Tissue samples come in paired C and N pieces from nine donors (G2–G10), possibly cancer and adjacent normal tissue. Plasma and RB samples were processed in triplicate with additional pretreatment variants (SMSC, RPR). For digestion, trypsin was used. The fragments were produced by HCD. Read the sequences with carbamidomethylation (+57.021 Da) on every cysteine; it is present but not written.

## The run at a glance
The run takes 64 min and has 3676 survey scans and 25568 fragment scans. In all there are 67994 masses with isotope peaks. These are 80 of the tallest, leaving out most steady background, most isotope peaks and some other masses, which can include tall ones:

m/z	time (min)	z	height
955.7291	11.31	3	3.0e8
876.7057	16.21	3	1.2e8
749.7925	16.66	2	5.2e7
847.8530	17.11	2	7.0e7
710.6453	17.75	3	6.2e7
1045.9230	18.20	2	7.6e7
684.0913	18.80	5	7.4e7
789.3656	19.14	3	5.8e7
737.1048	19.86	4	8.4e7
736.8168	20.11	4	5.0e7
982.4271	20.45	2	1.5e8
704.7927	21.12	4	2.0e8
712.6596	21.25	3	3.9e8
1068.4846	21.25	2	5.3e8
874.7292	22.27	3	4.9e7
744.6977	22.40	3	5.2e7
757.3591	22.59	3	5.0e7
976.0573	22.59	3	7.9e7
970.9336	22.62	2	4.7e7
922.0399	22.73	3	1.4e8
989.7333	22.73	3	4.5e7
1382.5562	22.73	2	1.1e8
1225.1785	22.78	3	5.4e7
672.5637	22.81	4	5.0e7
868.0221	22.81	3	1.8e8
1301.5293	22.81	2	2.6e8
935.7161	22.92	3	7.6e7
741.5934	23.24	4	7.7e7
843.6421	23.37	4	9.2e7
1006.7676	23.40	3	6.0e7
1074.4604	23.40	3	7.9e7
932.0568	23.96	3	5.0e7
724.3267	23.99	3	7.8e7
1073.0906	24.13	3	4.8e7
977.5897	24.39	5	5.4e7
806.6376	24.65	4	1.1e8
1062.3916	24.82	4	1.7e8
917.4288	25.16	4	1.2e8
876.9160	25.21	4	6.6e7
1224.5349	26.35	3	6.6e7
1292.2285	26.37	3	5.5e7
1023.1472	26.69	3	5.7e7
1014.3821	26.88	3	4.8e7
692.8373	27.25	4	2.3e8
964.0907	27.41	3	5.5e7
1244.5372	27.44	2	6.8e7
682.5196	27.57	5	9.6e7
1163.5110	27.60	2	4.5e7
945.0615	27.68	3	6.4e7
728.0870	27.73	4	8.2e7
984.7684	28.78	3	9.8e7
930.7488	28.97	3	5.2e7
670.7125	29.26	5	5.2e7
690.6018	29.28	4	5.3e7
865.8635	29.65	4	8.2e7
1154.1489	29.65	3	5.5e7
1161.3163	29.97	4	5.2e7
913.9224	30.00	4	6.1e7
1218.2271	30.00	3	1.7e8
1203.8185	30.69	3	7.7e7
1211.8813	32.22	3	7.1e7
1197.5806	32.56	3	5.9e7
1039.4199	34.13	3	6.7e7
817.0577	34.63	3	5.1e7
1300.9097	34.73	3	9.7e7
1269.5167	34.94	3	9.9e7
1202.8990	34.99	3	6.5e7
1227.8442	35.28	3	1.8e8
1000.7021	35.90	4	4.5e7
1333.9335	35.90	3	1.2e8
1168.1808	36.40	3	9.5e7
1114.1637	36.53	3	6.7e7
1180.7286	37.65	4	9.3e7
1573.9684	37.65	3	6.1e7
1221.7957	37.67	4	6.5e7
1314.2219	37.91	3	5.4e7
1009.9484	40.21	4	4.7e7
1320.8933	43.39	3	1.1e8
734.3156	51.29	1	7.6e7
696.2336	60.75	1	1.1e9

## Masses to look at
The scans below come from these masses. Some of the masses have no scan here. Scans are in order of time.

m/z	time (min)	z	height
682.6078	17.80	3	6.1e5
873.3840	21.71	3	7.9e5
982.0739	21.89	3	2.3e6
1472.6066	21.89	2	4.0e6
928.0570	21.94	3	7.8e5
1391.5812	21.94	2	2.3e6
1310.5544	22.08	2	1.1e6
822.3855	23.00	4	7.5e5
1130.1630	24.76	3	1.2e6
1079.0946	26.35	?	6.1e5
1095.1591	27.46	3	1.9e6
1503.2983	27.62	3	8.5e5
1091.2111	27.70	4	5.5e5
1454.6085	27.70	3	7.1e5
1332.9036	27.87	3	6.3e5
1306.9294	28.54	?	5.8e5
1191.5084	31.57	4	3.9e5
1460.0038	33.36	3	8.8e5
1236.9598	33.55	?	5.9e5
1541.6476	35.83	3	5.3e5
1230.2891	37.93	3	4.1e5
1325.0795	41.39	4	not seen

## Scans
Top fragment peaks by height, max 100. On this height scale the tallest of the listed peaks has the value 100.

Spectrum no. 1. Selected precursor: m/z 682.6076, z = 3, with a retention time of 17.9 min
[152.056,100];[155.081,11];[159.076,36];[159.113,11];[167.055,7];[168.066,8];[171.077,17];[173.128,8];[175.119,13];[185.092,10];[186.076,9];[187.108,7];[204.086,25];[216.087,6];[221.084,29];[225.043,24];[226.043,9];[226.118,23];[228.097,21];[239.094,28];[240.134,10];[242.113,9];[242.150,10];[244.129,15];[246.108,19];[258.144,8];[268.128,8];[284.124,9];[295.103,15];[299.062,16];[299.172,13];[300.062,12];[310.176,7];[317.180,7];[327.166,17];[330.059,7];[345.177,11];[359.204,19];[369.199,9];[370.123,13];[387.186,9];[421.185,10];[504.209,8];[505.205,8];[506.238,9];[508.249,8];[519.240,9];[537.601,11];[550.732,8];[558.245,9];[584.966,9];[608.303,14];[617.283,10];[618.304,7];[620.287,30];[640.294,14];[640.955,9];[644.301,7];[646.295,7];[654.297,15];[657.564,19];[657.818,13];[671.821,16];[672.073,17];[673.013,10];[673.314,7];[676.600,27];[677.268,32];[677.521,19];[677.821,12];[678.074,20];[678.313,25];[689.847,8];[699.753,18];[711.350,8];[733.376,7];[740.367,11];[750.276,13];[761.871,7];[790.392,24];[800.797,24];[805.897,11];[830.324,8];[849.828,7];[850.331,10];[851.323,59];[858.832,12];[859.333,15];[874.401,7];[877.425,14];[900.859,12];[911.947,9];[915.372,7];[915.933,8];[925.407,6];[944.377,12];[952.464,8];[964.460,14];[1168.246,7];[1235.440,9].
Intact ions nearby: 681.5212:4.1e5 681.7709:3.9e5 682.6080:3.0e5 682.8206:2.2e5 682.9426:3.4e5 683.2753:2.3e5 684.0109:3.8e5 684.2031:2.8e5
Peak annotations:
  421.185 y3
  558.245 y4
  915.372 y7
  1235.440 y9
  699.753 y10++
  750.276 y11++
  800.797 y12++
  851.323 y13++
  900.859 y14++
  944.377 y15++
  159.076 b2
  246.108 b3
  345.177 b4
  244.129 y2-NH3
  228.097 b3-H2O
  327.166 b4-H2O
  317.180 a4
  676.600 precursor-H2O+++
Best match: TGSVTTTYCCNQDHCNK (confident, 99%)

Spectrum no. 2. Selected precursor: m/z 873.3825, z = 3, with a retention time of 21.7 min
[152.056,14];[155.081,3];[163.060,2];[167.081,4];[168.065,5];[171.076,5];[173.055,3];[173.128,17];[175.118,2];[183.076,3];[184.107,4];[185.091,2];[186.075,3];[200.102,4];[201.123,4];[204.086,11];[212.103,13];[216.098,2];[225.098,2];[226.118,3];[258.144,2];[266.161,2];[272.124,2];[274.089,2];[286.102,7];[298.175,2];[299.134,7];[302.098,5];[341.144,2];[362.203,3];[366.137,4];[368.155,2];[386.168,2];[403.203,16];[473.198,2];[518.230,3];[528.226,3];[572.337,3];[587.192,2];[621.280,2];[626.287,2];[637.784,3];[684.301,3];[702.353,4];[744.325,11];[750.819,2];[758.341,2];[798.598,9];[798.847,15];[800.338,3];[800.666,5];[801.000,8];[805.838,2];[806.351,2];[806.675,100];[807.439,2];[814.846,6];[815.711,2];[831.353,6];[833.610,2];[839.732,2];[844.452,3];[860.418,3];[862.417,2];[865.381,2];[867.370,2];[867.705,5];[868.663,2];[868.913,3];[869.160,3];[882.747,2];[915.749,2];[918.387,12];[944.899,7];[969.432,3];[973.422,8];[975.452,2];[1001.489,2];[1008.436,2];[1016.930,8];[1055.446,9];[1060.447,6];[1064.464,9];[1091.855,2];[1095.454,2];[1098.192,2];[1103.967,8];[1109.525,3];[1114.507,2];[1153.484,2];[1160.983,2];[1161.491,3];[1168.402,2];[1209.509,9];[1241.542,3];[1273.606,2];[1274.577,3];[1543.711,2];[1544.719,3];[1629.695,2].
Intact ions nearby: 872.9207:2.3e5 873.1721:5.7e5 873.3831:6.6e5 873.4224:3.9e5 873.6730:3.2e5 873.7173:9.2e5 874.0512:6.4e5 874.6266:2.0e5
Peak annotations:
  175.118 y1
  403.203 y5
  518.230 y6
  744.325 y8
  831.353 y9
  918.387 y10
  1055.446 y11
  528.226 y11++
  1241.542 y13
  621.280 y13++
  814.846 y17++
  944.899 y19++
  973.422 y20++
  1016.930 y21++
  1060.447 y22++
  1103.967 y23++
  1160.983 y24++
  1209.509 y25++
  806.675 y25+++
  201.123 b2
  298.175 b3
  805.838 y17-H2O++
  1095.454 y23-NH3++
  173.128 a2
  867.370 precursor-H2O+++
  867.705 precursor-NH3+++
  272.124 internal SSP
  299.134 internal PNS
  302.098 internal EDG
  386.168 internal PNSS
  473.198 internal PNSSS
  1161.491 y24++ 13C
Best match: SIPNSSSGPYGSQDSVHSSPEDGGGGR (confident, 99%)

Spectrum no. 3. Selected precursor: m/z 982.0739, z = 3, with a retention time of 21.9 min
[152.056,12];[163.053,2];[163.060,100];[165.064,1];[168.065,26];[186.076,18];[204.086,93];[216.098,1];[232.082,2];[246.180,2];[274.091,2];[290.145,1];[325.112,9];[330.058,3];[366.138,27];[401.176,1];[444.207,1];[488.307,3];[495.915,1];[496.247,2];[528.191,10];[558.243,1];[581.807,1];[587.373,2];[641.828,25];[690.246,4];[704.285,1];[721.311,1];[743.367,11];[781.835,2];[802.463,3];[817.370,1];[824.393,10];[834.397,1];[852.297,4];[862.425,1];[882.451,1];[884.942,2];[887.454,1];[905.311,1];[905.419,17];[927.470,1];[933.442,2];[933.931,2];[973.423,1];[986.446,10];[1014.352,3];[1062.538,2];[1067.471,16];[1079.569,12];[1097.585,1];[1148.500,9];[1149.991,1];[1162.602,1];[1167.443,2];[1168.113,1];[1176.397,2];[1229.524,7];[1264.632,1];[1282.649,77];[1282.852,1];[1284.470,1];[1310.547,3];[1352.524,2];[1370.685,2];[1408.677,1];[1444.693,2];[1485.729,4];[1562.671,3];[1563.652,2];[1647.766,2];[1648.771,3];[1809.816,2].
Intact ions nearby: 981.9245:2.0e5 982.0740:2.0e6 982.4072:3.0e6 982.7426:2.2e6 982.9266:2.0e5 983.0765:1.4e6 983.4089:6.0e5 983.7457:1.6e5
Peak annotations:
  246.180 y2
  488.307 y4
  587.373 y5
  802.463 y7
  721.311 b6
  834.397 b7
  704.285 b6-NH3
  817.370 b7-NH3
  168.065 HexNAc-2H2O
  186.076 HexNAc-H2O
  204.086 HexNAc
  366.138 HexHexNAc
  495.915 Y2+++
  528.191 Hex2HexNAc
  641.828 Y1++
  743.367 Y2++
  824.393 Y3++
  905.419 Y4++
  986.446 Y5++
  1079.569 Y0
  1282.649 Y1
  1485.729 Y2
  1647.766 Y3
  1809.816 Y4
  216.098 internal NT
  444.207 internal NTVE
  496.247 Y2+++ 13C
  1648.771 Y3 13C
Best match: YN[Glycan:HexNAc2Hex9]NTVEIVK (probable, 90%)

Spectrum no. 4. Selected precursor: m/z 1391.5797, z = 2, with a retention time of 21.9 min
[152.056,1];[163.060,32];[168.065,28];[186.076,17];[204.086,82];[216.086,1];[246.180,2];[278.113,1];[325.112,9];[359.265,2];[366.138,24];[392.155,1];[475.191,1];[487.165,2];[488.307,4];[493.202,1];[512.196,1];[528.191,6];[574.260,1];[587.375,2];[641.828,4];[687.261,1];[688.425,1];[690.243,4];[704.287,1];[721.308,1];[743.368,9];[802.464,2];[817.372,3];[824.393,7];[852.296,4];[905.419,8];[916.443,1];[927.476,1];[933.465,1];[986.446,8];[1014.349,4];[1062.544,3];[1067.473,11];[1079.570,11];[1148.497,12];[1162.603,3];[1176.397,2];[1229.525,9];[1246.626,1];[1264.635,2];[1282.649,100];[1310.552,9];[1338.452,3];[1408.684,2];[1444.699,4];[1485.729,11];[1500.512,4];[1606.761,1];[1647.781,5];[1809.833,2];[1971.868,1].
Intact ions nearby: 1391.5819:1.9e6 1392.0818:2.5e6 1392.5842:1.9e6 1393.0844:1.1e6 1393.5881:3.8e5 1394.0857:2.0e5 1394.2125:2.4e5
Peak annotations:
  246.180 y2
  359.265 y3
  488.307 y4
  587.375 y5
  688.425 y6
  802.464 y7
  278.113 b2
  392.155 b3
  493.202 b4
  721.308 b6
  933.465 b8
  475.191 b4-H2O
  574.260 b5-H2O
  704.287 b6-NH3
  817.372 b7-NH3
  916.443 b8-NH3
  168.065 HexNAc-2H2O
  186.076 HexNAc-H2O
  204.086 HexNAc
  366.138 HexHexNAc
  528.191 Hex2HexNAc
  641.828 Y1++
  743.368 Y2++
  824.393 Y3++
  905.419 Y4++
  986.446 Y5++
  1079.570 Y0
  1282.649 Y1
  1485.729 Y2
  1647.781 Y3
  1809.833 Y4
  1971.868 Y5
Best match: YNNTVEIVK carrying about 1703 Da of N-glycan of unsettled composition (probable, 90%)

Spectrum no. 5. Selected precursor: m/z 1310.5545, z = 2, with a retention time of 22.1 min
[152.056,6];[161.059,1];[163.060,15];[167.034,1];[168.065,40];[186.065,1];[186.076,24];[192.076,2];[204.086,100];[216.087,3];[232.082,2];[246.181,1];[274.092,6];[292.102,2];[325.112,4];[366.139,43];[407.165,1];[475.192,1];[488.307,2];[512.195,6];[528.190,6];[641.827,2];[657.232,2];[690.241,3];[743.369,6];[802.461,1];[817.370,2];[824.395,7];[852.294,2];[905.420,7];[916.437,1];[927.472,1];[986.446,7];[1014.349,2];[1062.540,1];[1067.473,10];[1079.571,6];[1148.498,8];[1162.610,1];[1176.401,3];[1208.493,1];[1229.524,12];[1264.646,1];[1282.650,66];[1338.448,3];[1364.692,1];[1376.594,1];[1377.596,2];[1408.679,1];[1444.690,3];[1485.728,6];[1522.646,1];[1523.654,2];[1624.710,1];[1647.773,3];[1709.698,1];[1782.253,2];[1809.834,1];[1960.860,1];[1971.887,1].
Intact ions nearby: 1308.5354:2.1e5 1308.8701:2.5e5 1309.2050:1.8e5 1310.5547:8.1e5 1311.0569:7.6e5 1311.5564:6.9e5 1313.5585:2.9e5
Peak annotations:
  246.181 y2
  488.307 y4
  802.461 y7
  475.192 b4-H2O
  817.370 b7-NH3
  916.437 b8-NH3
  168.065 HexNAc-2H2O
  186.076 HexNAc-H2O
  204.086 HexNAc
  366.139 HexHexNAc
  528.190 Hex2HexNAc
  641.827 Y1++
  743.369 Y2++
  824.395 Y3++
  905.420 Y4++
  986.446 Y5++
  1079.571 Y0
  1282.650 Y1
  1485.728 Y2
  1647.773 Y3
  1809.834 Y4
  1971.887 Y5
Best match: YNNTVEIVK with an N-glycan of about 1541 Da, composition not settled (probable, 90%)

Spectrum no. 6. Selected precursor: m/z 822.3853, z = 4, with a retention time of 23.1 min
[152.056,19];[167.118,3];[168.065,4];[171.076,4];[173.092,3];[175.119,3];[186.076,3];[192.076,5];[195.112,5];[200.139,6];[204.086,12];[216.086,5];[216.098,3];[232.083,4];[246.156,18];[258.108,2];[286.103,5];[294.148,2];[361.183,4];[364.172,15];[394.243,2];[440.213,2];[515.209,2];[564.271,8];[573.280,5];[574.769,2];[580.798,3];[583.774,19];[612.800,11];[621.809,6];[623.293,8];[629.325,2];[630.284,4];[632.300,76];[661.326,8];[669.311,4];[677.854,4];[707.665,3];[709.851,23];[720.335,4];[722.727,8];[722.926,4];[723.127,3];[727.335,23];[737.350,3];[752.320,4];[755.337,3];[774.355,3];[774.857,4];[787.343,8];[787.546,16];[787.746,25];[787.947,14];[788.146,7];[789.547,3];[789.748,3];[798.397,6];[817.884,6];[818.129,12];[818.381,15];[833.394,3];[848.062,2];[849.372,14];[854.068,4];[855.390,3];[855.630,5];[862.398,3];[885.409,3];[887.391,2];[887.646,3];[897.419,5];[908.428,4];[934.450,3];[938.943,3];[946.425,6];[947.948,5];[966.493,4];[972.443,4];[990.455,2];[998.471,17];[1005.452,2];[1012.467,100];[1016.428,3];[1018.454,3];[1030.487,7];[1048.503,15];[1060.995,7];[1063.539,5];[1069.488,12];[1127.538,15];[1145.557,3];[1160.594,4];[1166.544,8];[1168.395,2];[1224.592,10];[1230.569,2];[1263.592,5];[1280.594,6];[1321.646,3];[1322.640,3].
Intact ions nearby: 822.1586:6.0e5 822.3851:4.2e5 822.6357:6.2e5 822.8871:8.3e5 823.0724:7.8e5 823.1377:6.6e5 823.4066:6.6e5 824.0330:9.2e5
Peak annotations:
  175.119 y1
  246.156 y2
  361.183 y3
  630.284 y6
  727.335 y7
  364.172 y7++
  885.409 y9
  972.443 y10
  1069.488 y11
  1166.544 y12
  583.774 y12++
  1263.592 y13
  632.300 y13++
  216.098 b2
  887.391 b8
  1016.428 b9
  833.394 b15++
  897.419 b16++
  947.948 b17++
  1012.467 b18++
  1060.995 b19++
  707.665 b19+++
  1280.594 b24++
  854.068 b24+++
  574.769 y12-H2O++
  623.293 y13-H2O++
  1127.538 y22-NH3++
  938.943 b17-H2O++
  817.884 precursor-H2O++++
  818.129 precursor-NH3++++
  167.118 internal PP-CO
  195.112 internal PP
  258.108 internal EQ
  440.213 internal PPSGT
  818.381 precursor-NH3++++ 13C
Best match: SQGEAEREEVPRPAEQTEPPPSGTPGPDDAR (confident, 99%)

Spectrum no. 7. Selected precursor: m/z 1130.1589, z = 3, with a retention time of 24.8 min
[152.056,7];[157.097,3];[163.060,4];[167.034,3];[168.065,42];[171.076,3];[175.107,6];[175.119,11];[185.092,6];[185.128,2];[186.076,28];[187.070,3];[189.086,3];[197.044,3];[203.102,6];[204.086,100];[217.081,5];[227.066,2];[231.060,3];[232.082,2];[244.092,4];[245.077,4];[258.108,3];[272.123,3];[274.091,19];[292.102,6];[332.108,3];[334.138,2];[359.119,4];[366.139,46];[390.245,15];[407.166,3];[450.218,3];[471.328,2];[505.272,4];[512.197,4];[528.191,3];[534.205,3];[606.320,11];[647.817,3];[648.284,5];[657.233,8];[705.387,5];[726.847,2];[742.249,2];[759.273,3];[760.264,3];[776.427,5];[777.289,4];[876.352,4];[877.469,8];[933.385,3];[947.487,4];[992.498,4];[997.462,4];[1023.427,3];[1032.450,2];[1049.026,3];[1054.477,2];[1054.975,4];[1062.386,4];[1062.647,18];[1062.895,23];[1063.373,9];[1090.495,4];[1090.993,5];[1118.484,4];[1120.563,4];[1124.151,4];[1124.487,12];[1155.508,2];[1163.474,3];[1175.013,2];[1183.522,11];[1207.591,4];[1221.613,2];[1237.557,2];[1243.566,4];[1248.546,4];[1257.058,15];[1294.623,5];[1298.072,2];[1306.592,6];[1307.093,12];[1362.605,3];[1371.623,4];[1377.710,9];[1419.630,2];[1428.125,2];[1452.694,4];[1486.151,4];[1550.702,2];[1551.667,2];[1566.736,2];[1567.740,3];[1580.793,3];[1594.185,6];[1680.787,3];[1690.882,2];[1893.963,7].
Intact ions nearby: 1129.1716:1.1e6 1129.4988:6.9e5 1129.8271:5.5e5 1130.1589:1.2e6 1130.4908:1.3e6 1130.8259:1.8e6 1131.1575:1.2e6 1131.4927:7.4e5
Peak annotations:
  175.119 y1
  390.245 y3
  505.272 y4
  606.320 y5
  705.387 y6
  776.427 y7
  877.469 y8
  992.498 y9
  1120.563 y10
  1207.591 y11
  1294.623 y12
  647.817 y12++
  1452.694 y14
  726.847 y14++
  1566.736 y15
  1680.787 y16
  997.462 y19++
  1054.975 y20++
  1090.495 y21++
  1183.522 y23++
  1257.058 y24++
  1306.592 y25++
  1428.125 y27++
  203.102 b2
  534.205 b5
  777.289 b7
  876.352 b8
  1023.427 b9
  1175.013 y23-NH3++
  1248.546 y24-NH3++
  1298.072 y25-NH3++
  1362.605 y26-NH3++
  1419.630 y27-NH3++
  185.092 b2-H2O
  272.123 b3-H2O
  759.273 b7-H2O
  760.264 b7-NH3
  175.107 a2
  1124.151 precursor-H2O+++
  1124.487 precursor-NH3+++
  258.108 internal GEA
  332.108 internal SED
  334.138 internal FGE
  359.119 internal EDN
  1090.993 y21++ 13C
  1307.093 y25++ 13C
  1567.740 y15 13C
Best match: TTSEDNEVFGEADANQNNGTSSQDTAVTDSKR (confident, 99%)

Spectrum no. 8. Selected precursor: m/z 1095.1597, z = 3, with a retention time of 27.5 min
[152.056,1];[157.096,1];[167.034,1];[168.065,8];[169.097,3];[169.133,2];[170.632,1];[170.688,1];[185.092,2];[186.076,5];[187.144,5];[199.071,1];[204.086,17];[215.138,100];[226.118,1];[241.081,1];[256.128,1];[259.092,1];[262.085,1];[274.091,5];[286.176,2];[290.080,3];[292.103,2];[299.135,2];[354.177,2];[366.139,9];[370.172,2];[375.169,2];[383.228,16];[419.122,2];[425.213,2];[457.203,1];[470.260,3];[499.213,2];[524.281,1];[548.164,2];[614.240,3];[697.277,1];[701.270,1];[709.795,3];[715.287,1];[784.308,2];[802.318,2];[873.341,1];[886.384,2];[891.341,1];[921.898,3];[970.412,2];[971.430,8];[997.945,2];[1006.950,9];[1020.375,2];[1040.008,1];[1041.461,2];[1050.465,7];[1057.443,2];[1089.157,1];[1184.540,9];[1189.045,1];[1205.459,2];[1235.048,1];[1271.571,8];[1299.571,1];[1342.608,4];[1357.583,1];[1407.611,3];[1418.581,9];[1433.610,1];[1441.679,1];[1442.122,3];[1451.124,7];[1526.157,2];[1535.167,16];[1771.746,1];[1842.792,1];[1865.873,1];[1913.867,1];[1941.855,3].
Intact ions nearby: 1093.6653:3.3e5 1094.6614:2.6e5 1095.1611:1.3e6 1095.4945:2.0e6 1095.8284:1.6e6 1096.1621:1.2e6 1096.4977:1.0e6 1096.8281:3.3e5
Peak annotations:
  286.176 y3
  383.228 y4
  470.260 y5
  1184.540 y12
  1271.571 y13
  1342.608 y14
  1441.679 y15
  1865.873 y19
  1040.008 y21++
  215.138 b2
  375.169 b3
  891.341 b7
  1020.375 b8
  1205.459 b10
  1418.581 b12
  709.795 b12++
  1771.746 b15
  886.384 b15++
  1842.792 b16
  921.898 b16++
  1941.855 b17
  971.430 b17++
  1006.950 b18++
  1050.465 b19++
  1235.048 b23++
  1299.571 b24++
  1407.611 b26++
  1451.124 b27++
  1535.167 b29++
  997.945 b18-H2O++
  1041.461 b19-H2O++
  1442.122 b27-H2O++
  1526.157 b29-H2O++
  187.144 a2
  1913.867 a17
  1089.157 precursor-H2O+++
  157.096 internal SP-CO
  169.097 internal PA
  185.092 internal SP
  226.118 internal PQ
  241.081 internal EE-H2O
  256.128 internal ASP
  259.092 internal EE
  262.085 internal CE-CO
  290.080 internal CE
  299.135 internal PSN
  354.177 internal PQQ
  370.172 internal PSNA
  419.122 internal CEE
  425.213 internal PQQA
  499.213 internal PSNAE
  524.281 internal PQQAV
  548.164 internal CEEE
  614.240 internal PSNAED
Best match: TLCEEEEEGQGRPQQAVASPSNAEDTSPAPV (confident, 99%)

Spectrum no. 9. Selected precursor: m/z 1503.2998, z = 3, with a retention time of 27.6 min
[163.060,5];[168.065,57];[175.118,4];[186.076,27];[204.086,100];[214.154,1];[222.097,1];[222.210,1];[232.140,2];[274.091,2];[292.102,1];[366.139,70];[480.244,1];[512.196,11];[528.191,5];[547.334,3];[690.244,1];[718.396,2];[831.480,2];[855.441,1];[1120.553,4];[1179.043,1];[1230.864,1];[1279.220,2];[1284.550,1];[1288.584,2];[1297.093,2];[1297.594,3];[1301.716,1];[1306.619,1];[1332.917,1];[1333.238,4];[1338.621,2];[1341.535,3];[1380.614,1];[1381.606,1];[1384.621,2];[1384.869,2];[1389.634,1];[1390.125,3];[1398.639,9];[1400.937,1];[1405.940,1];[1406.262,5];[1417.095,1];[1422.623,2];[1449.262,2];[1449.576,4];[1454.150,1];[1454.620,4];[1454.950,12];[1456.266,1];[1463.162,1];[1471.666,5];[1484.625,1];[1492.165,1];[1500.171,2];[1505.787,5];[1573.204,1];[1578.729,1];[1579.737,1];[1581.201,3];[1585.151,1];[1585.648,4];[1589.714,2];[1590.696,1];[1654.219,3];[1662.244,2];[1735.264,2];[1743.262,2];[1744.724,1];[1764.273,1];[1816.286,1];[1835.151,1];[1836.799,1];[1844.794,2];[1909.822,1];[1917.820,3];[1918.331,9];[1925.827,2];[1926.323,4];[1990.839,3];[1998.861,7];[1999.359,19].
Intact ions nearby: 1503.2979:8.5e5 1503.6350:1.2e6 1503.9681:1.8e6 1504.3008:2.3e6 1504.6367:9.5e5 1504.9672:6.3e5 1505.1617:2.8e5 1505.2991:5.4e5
Peak annotations:
  175.118 y1
  547.334 y4
  718.396 y6
  831.480 y7
  1120.553 y9
  1306.619 y11
  1578.729 y14
  214.154 a2
  168.065 HexNAc-2H2O
  186.076 HexNAc-H2O
  204.086 HexNAc
  366.139 HexHexNAc
  512.196 HexHexNAcFuc
  528.191 Hex2HexNAc
  1297.093 Y0++
  1398.639 Y1++
  1471.666 Y1+Fuc++
  1500.171 Y2++
  1573.204 Y2+Fuc++
  1581.201 Y3++
  1743.262 Y5++
  1297.594 Y0++ 13C
  1579.737 y14 13C
Best match: QLSCVANQNGSQADCELGNPFKR with an N-glycan of about 1915 Da, composition not settled (probable, 90%)

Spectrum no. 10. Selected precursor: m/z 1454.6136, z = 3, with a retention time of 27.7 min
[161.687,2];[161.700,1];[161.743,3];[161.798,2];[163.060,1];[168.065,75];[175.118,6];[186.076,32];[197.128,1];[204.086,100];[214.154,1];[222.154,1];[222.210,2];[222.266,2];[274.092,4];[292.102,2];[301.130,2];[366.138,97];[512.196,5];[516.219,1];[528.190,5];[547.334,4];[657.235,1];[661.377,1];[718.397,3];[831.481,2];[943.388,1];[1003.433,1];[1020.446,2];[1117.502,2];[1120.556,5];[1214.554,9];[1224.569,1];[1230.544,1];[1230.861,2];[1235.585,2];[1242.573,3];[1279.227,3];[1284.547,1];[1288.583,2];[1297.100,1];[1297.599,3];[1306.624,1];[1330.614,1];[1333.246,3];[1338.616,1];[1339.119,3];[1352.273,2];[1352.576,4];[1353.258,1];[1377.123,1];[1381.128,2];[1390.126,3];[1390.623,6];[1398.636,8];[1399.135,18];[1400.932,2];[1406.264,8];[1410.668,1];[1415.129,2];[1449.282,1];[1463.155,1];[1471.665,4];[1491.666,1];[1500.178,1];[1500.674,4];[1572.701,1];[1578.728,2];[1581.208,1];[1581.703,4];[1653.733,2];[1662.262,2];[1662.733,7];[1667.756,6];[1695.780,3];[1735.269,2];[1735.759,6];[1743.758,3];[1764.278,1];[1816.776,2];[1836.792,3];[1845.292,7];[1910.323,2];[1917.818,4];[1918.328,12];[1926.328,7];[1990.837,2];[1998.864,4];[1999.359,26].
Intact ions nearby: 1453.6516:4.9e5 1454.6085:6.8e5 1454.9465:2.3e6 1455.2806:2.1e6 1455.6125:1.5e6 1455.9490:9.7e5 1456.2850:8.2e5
Peak annotations:
  175.118 y1
  547.334 y4
  661.377 y5
  718.397 y6
  831.481 y7
  1120.556 y9
  1235.585 y10
  1306.624 y11
  1578.728 y14
  214.154 a2
  168.065 HexNAc-2H2O
  186.076 HexNAc-H2O
  204.086 HexNAc
  366.138 HexHexNAc
  512.196 HexHexNAcFuc
  528.190 Hex2HexNAc
  1297.100 Y0++
  1398.636 Y1++
  1471.665 Y1+Fuc++
  1500.178 Y2++
  1581.208 Y3++
  1297.599 Y0++ 13C
  1399.135 Y1++ 13C
  1581.703 Y3++ 13C
Best match: QLSCVANQNGSQADCELGNPFKR carrying about 1769 Da of N-glycan of unsettled composition (probable, 90%)

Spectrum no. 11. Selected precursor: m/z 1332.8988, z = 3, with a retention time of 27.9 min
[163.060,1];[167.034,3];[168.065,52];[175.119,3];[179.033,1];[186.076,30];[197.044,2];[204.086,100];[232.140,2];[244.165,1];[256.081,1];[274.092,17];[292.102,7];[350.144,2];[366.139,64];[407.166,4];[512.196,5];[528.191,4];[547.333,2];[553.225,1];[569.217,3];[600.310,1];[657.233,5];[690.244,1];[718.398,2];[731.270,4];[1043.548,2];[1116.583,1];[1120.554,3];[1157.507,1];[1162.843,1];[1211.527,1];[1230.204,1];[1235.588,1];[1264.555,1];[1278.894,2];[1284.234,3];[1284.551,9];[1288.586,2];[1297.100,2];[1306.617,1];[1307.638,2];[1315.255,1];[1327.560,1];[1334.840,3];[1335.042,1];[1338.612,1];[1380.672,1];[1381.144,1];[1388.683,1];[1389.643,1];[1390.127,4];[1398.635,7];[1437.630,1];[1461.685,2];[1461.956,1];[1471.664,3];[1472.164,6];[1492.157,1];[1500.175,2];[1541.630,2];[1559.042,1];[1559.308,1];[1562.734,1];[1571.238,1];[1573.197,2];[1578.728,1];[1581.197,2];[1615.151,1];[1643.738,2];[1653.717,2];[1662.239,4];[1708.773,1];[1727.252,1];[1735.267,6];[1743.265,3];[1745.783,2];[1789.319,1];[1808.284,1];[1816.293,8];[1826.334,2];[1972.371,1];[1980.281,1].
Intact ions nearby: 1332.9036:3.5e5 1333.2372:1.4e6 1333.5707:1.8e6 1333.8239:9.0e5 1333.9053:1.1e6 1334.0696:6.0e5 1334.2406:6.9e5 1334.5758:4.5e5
Peak annotations:
  175.119 y1
  547.333 y4
  718.398 y6
  1120.554 y9
  1235.588 y10
  1306.617 y11
  1578.728 y14
  168.065 HexNAc-2H2O
  186.076 HexNAc-H2O
  204.086 HexNAc
  366.139 HexHexNAc
  512.196 HexHexNAcFuc
  528.191 Hex2HexNAc
  1297.100 Y0++
  1398.635 Y1++
  1471.664 Y1+Fuc++
  1500.175 Y2++
  1573.197 Y2+Fuc++
  1581.197 Y3++
  1662.239 Y4++
  1743.265 Y5++
  1472.164 Y1+Fuc++ 13C
Best match: QLSCVANQNGSQADCELGNPFKR carrying about 1403 Da of N-glycan of unsettled composition (probable, 90%)

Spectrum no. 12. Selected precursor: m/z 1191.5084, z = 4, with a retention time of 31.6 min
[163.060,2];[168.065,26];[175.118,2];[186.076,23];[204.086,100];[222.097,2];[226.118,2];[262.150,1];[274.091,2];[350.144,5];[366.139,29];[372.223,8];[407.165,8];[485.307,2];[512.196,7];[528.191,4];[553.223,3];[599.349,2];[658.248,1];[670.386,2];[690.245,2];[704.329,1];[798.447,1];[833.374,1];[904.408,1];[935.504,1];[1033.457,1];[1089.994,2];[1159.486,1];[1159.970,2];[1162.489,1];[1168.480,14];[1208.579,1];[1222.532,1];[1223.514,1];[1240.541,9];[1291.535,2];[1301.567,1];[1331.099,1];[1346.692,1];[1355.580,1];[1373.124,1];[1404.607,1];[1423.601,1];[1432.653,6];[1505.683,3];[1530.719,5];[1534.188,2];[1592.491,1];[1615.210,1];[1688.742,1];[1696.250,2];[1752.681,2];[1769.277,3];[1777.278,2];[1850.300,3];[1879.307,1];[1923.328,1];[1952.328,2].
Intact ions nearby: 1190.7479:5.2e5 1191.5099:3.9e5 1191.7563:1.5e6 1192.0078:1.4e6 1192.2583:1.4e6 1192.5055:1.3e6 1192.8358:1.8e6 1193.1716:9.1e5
Peak annotations:
  175.118 y1
  599.349 y5
  670.386 y6
  798.447 y7
  935.504 y8
  1346.692 y11
  1168.480 b12-H2O
  168.065 HexNAc-2H2O
  186.076 HexNAc-H2O
  204.086 HexNAc
  366.139 HexHexNAc
  512.196 HexHexNAcFuc
  528.191 Hex2HexNAc
  1331.099 Y0++
  1432.653 Y1++
  1505.683 Y1+Fuc++
  1534.188 Y2++
  1615.210 Y3++
  1696.250 Y4++
  1777.278 Y5++
Best match: ANDSDQGANAEIEYTFHQAPEVVR with an N-glycan of about 2102 Da, composition not settled (probable, 90%)

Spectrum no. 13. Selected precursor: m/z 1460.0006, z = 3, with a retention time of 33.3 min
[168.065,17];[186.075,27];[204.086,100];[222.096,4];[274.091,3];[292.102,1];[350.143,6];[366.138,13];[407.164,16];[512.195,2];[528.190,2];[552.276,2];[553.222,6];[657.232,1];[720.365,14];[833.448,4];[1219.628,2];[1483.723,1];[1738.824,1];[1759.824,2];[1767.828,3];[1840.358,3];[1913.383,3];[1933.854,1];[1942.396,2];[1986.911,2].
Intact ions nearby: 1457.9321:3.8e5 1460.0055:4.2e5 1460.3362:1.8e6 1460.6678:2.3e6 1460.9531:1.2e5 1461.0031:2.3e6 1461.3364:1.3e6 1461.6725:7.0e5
Peak annotations: no ion series assigned
Best match: unidentified

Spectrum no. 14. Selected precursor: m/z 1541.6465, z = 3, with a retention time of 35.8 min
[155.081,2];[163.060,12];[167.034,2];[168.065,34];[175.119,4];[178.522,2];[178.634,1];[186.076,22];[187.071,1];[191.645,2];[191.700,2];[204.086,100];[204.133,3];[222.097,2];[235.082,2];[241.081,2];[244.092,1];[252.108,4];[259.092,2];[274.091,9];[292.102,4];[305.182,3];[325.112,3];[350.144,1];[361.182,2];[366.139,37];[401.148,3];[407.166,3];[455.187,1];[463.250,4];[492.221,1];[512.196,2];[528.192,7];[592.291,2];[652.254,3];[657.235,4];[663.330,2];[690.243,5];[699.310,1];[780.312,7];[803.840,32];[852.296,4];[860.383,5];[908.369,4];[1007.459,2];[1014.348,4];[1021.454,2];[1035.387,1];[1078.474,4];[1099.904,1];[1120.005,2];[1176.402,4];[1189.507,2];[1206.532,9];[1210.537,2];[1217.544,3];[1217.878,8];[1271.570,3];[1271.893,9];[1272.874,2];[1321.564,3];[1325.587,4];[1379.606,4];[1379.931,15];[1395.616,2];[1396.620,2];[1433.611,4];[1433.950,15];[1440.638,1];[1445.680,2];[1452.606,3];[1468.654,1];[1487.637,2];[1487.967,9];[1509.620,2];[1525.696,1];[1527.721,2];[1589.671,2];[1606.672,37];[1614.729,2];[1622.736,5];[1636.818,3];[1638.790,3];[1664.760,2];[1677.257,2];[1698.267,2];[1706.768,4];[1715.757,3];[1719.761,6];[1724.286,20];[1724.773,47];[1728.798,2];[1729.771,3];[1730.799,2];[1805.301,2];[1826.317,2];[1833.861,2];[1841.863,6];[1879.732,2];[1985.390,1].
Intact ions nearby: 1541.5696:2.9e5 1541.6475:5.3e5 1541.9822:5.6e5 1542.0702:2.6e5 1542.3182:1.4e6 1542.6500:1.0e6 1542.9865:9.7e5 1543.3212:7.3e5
Peak annotations:
  175.119 y1
  361.182 y3
  492.221 y4
  652.254 y5
  780.312 y7
  908.369 y8
  1021.454 y9
  1078.474 y10
  1206.532 y11
  1321.564 y12
  1452.606 y13
  1509.620 y14
  1606.672 y15
  803.840 y15++
  1719.761 y16
  860.383 y16++
  252.108 b2
  1007.459 b8
  1525.696 b13
  1638.790 b14
  1189.507 y11-NH3
  235.082 b2-NH3
  168.065 HexNAc-2H2O
  186.076 HexNAc-H2O
  204.086 HexNAc
  366.139 HexHexNAc
  528.192 Hex2HexNAc
  1217.544 Y2+++
  1271.570 Y3+++
  1325.587 Y4+++
  1379.606 Y5+++
  1622.736 Y0++
  155.081 internal PG
  187.071 internal GE
  244.092 internal DQ
  401.148 internal PGMD
  1217.878 Y2+++ 13C
  1379.931 Y5+++ 13C
Best match: NHTYNTYIGQGYIIPGMDQGLQGACMGER plus an N-glycan near 1378 Da; its composition is open (probable, 90%)

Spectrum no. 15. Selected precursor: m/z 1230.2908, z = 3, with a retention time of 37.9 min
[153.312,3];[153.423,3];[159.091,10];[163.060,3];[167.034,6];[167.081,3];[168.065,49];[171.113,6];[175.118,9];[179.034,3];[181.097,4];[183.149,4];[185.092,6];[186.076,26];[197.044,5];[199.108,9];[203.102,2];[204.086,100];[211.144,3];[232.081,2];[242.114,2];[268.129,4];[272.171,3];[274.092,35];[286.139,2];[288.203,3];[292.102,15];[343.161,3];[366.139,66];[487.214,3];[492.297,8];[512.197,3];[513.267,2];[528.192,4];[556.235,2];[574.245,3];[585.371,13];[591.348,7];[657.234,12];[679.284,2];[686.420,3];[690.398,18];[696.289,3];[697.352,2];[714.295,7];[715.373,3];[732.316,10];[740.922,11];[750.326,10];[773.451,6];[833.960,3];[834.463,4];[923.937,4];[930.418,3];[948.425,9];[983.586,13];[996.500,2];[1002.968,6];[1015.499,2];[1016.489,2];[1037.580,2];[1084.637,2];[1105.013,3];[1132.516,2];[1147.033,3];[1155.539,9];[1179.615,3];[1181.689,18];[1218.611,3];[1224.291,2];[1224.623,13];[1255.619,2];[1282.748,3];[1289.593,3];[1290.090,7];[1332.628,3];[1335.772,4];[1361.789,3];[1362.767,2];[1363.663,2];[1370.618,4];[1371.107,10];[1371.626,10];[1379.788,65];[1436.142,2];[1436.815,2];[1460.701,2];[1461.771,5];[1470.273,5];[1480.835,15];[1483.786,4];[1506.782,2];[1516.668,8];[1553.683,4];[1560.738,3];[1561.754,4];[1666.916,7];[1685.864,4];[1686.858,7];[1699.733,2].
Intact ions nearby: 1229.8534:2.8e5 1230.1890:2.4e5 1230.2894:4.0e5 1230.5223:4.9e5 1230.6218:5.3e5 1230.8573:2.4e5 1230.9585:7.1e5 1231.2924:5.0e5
Peak annotations:
  175.118 y1
  288.203 y2
  585.371 y5
  686.420 y6
  773.451 y7
  983.586 y9
  492.297 y9++
  1084.637 y10
  1181.689 y11
  591.348 y11++
  1379.788 y13
  690.398 y13++
  1480.835 y14
  740.922 y14++
  1666.916 y15
  833.960 y15++
  1470.273 y28++
  679.284 b8
  750.326 b9
  948.425 b11
  1132.516 b13
  1332.628 b15
  1361.789 y13-H2O
  1362.767 y13-NH3
  242.114 b3-H2O
  343.161 b4-H2O
  487.214 b6-H2O
  574.245 b7-H2O
  732.316 b9-H2O
  930.418 b11-H2O
  1224.291 precursor-H2O+++
  1224.623 precursor-NH3+++
  268.129 internal TPS-H2O
  286.139 internal TPS
  513.267 internal PSTVQ
  159.091 imm W
  834.463 y15++ 13C
Best match: GTTTGSSSAPTPSTVQTTTTSAWTPTPTPLSTPSIIR (confident, 99%)

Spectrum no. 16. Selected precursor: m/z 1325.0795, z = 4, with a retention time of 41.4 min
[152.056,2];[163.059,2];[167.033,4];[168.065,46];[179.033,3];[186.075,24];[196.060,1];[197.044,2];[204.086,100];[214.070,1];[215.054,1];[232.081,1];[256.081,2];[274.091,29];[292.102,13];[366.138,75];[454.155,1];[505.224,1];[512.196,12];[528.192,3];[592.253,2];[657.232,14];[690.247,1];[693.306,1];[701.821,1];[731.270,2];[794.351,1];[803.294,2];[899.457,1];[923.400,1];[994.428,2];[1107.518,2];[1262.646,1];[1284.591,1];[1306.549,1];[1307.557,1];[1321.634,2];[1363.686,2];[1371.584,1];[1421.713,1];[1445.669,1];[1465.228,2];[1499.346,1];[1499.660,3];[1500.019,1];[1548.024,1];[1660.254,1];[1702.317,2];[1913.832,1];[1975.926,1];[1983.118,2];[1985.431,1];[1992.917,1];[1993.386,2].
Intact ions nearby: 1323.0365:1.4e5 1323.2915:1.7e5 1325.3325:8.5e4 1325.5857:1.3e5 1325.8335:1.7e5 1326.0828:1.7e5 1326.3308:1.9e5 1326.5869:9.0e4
Peak annotations:
  505.224 y4
  592.253 y5
  693.306 y6
  794.351 y7
  923.400 y8
  994.428 y9
  1107.518 y10
  1321.634 y12
  168.065 HexNAc-2H2O
  186.075 HexNAc-H2O
  204.086 HexNAc
  274.091 NeuAc-H2O
  292.102 NeuAc
  366.138 HexHexNAc
  512.196 HexHexNAcFuc
  528.192 Hex2HexNAc
  657.232 HexHexNAcNeuAc
  1363.686 Y1++
  1465.228 Y2++
Best match: ADDKFVNVTIVTILAETTSDNEK carrying about 2774 Da of N-glycan of unsettled composition (probable, 90%)

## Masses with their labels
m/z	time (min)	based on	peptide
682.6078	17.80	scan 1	TGSVTTTYCCNQDHCNK
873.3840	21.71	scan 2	SIPNSSSGPYGSQDSVHSSPEDGGGGR
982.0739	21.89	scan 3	YN[Glycan:HexNAc2Hex9]NTVEIVK
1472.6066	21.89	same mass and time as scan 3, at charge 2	YN[Glycan:HexNAc2Hex9]NTVEIVK
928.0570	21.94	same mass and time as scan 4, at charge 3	YNNTVEIVK with an N-glycan of about 1703 Da, composition not settled
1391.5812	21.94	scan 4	YNNTVEIVK with an N-glycan of about 1703 Da, composition not settled
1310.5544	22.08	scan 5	YNNTVEIVK plus an N-glycan near 1541 Da; its composition is open
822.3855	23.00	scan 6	SQGEAEREEVPRPAEQTEPPPSGTPGPDDAR
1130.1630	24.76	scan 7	TTSEDNEVFGEADANQNNGTSSQDTAVTDSKR
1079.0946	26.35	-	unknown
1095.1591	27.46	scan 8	TLCEEEEEGQGRPQQAVASPSNAEDTSPAPV
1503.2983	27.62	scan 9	QLSCVANQNGSQADCELGNPFKR with an N-glycan of about 1915 Da, composition not settled
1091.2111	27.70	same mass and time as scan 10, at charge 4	QLSCVANQNGSQADCELGNPFKR, glycosylated (about 1769 Da of glycan, composition uncertain)
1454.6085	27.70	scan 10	QLSCVANQNGSQADCELGNPFKR, glycosylated (about 1769 Da of glycan, composition uncertain)
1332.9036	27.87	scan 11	QLSCVANQNGSQADCELGNPFKR, glycosylated (about 1403 Da of glycan, composition uncertain)
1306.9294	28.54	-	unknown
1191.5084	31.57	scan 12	ANDSDQGANAEIEYTFHQAPEVVR plus an N-glycan near 2102 Da; its composition is open
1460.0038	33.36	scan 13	unknown
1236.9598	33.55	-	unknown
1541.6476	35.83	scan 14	NHTYNTYIGQGYIIPGMDQGLQGACMGER carrying about 1378 Da of N-glycan of unsettled composition
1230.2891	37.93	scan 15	GTTTGSSSAPTPSTVQTTTTSAWTPTPTPLSTPSIIR
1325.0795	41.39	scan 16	ADDKFVNVTIVTILAETTSDNEK plus an N-glycan near 2774 Da; its composition is open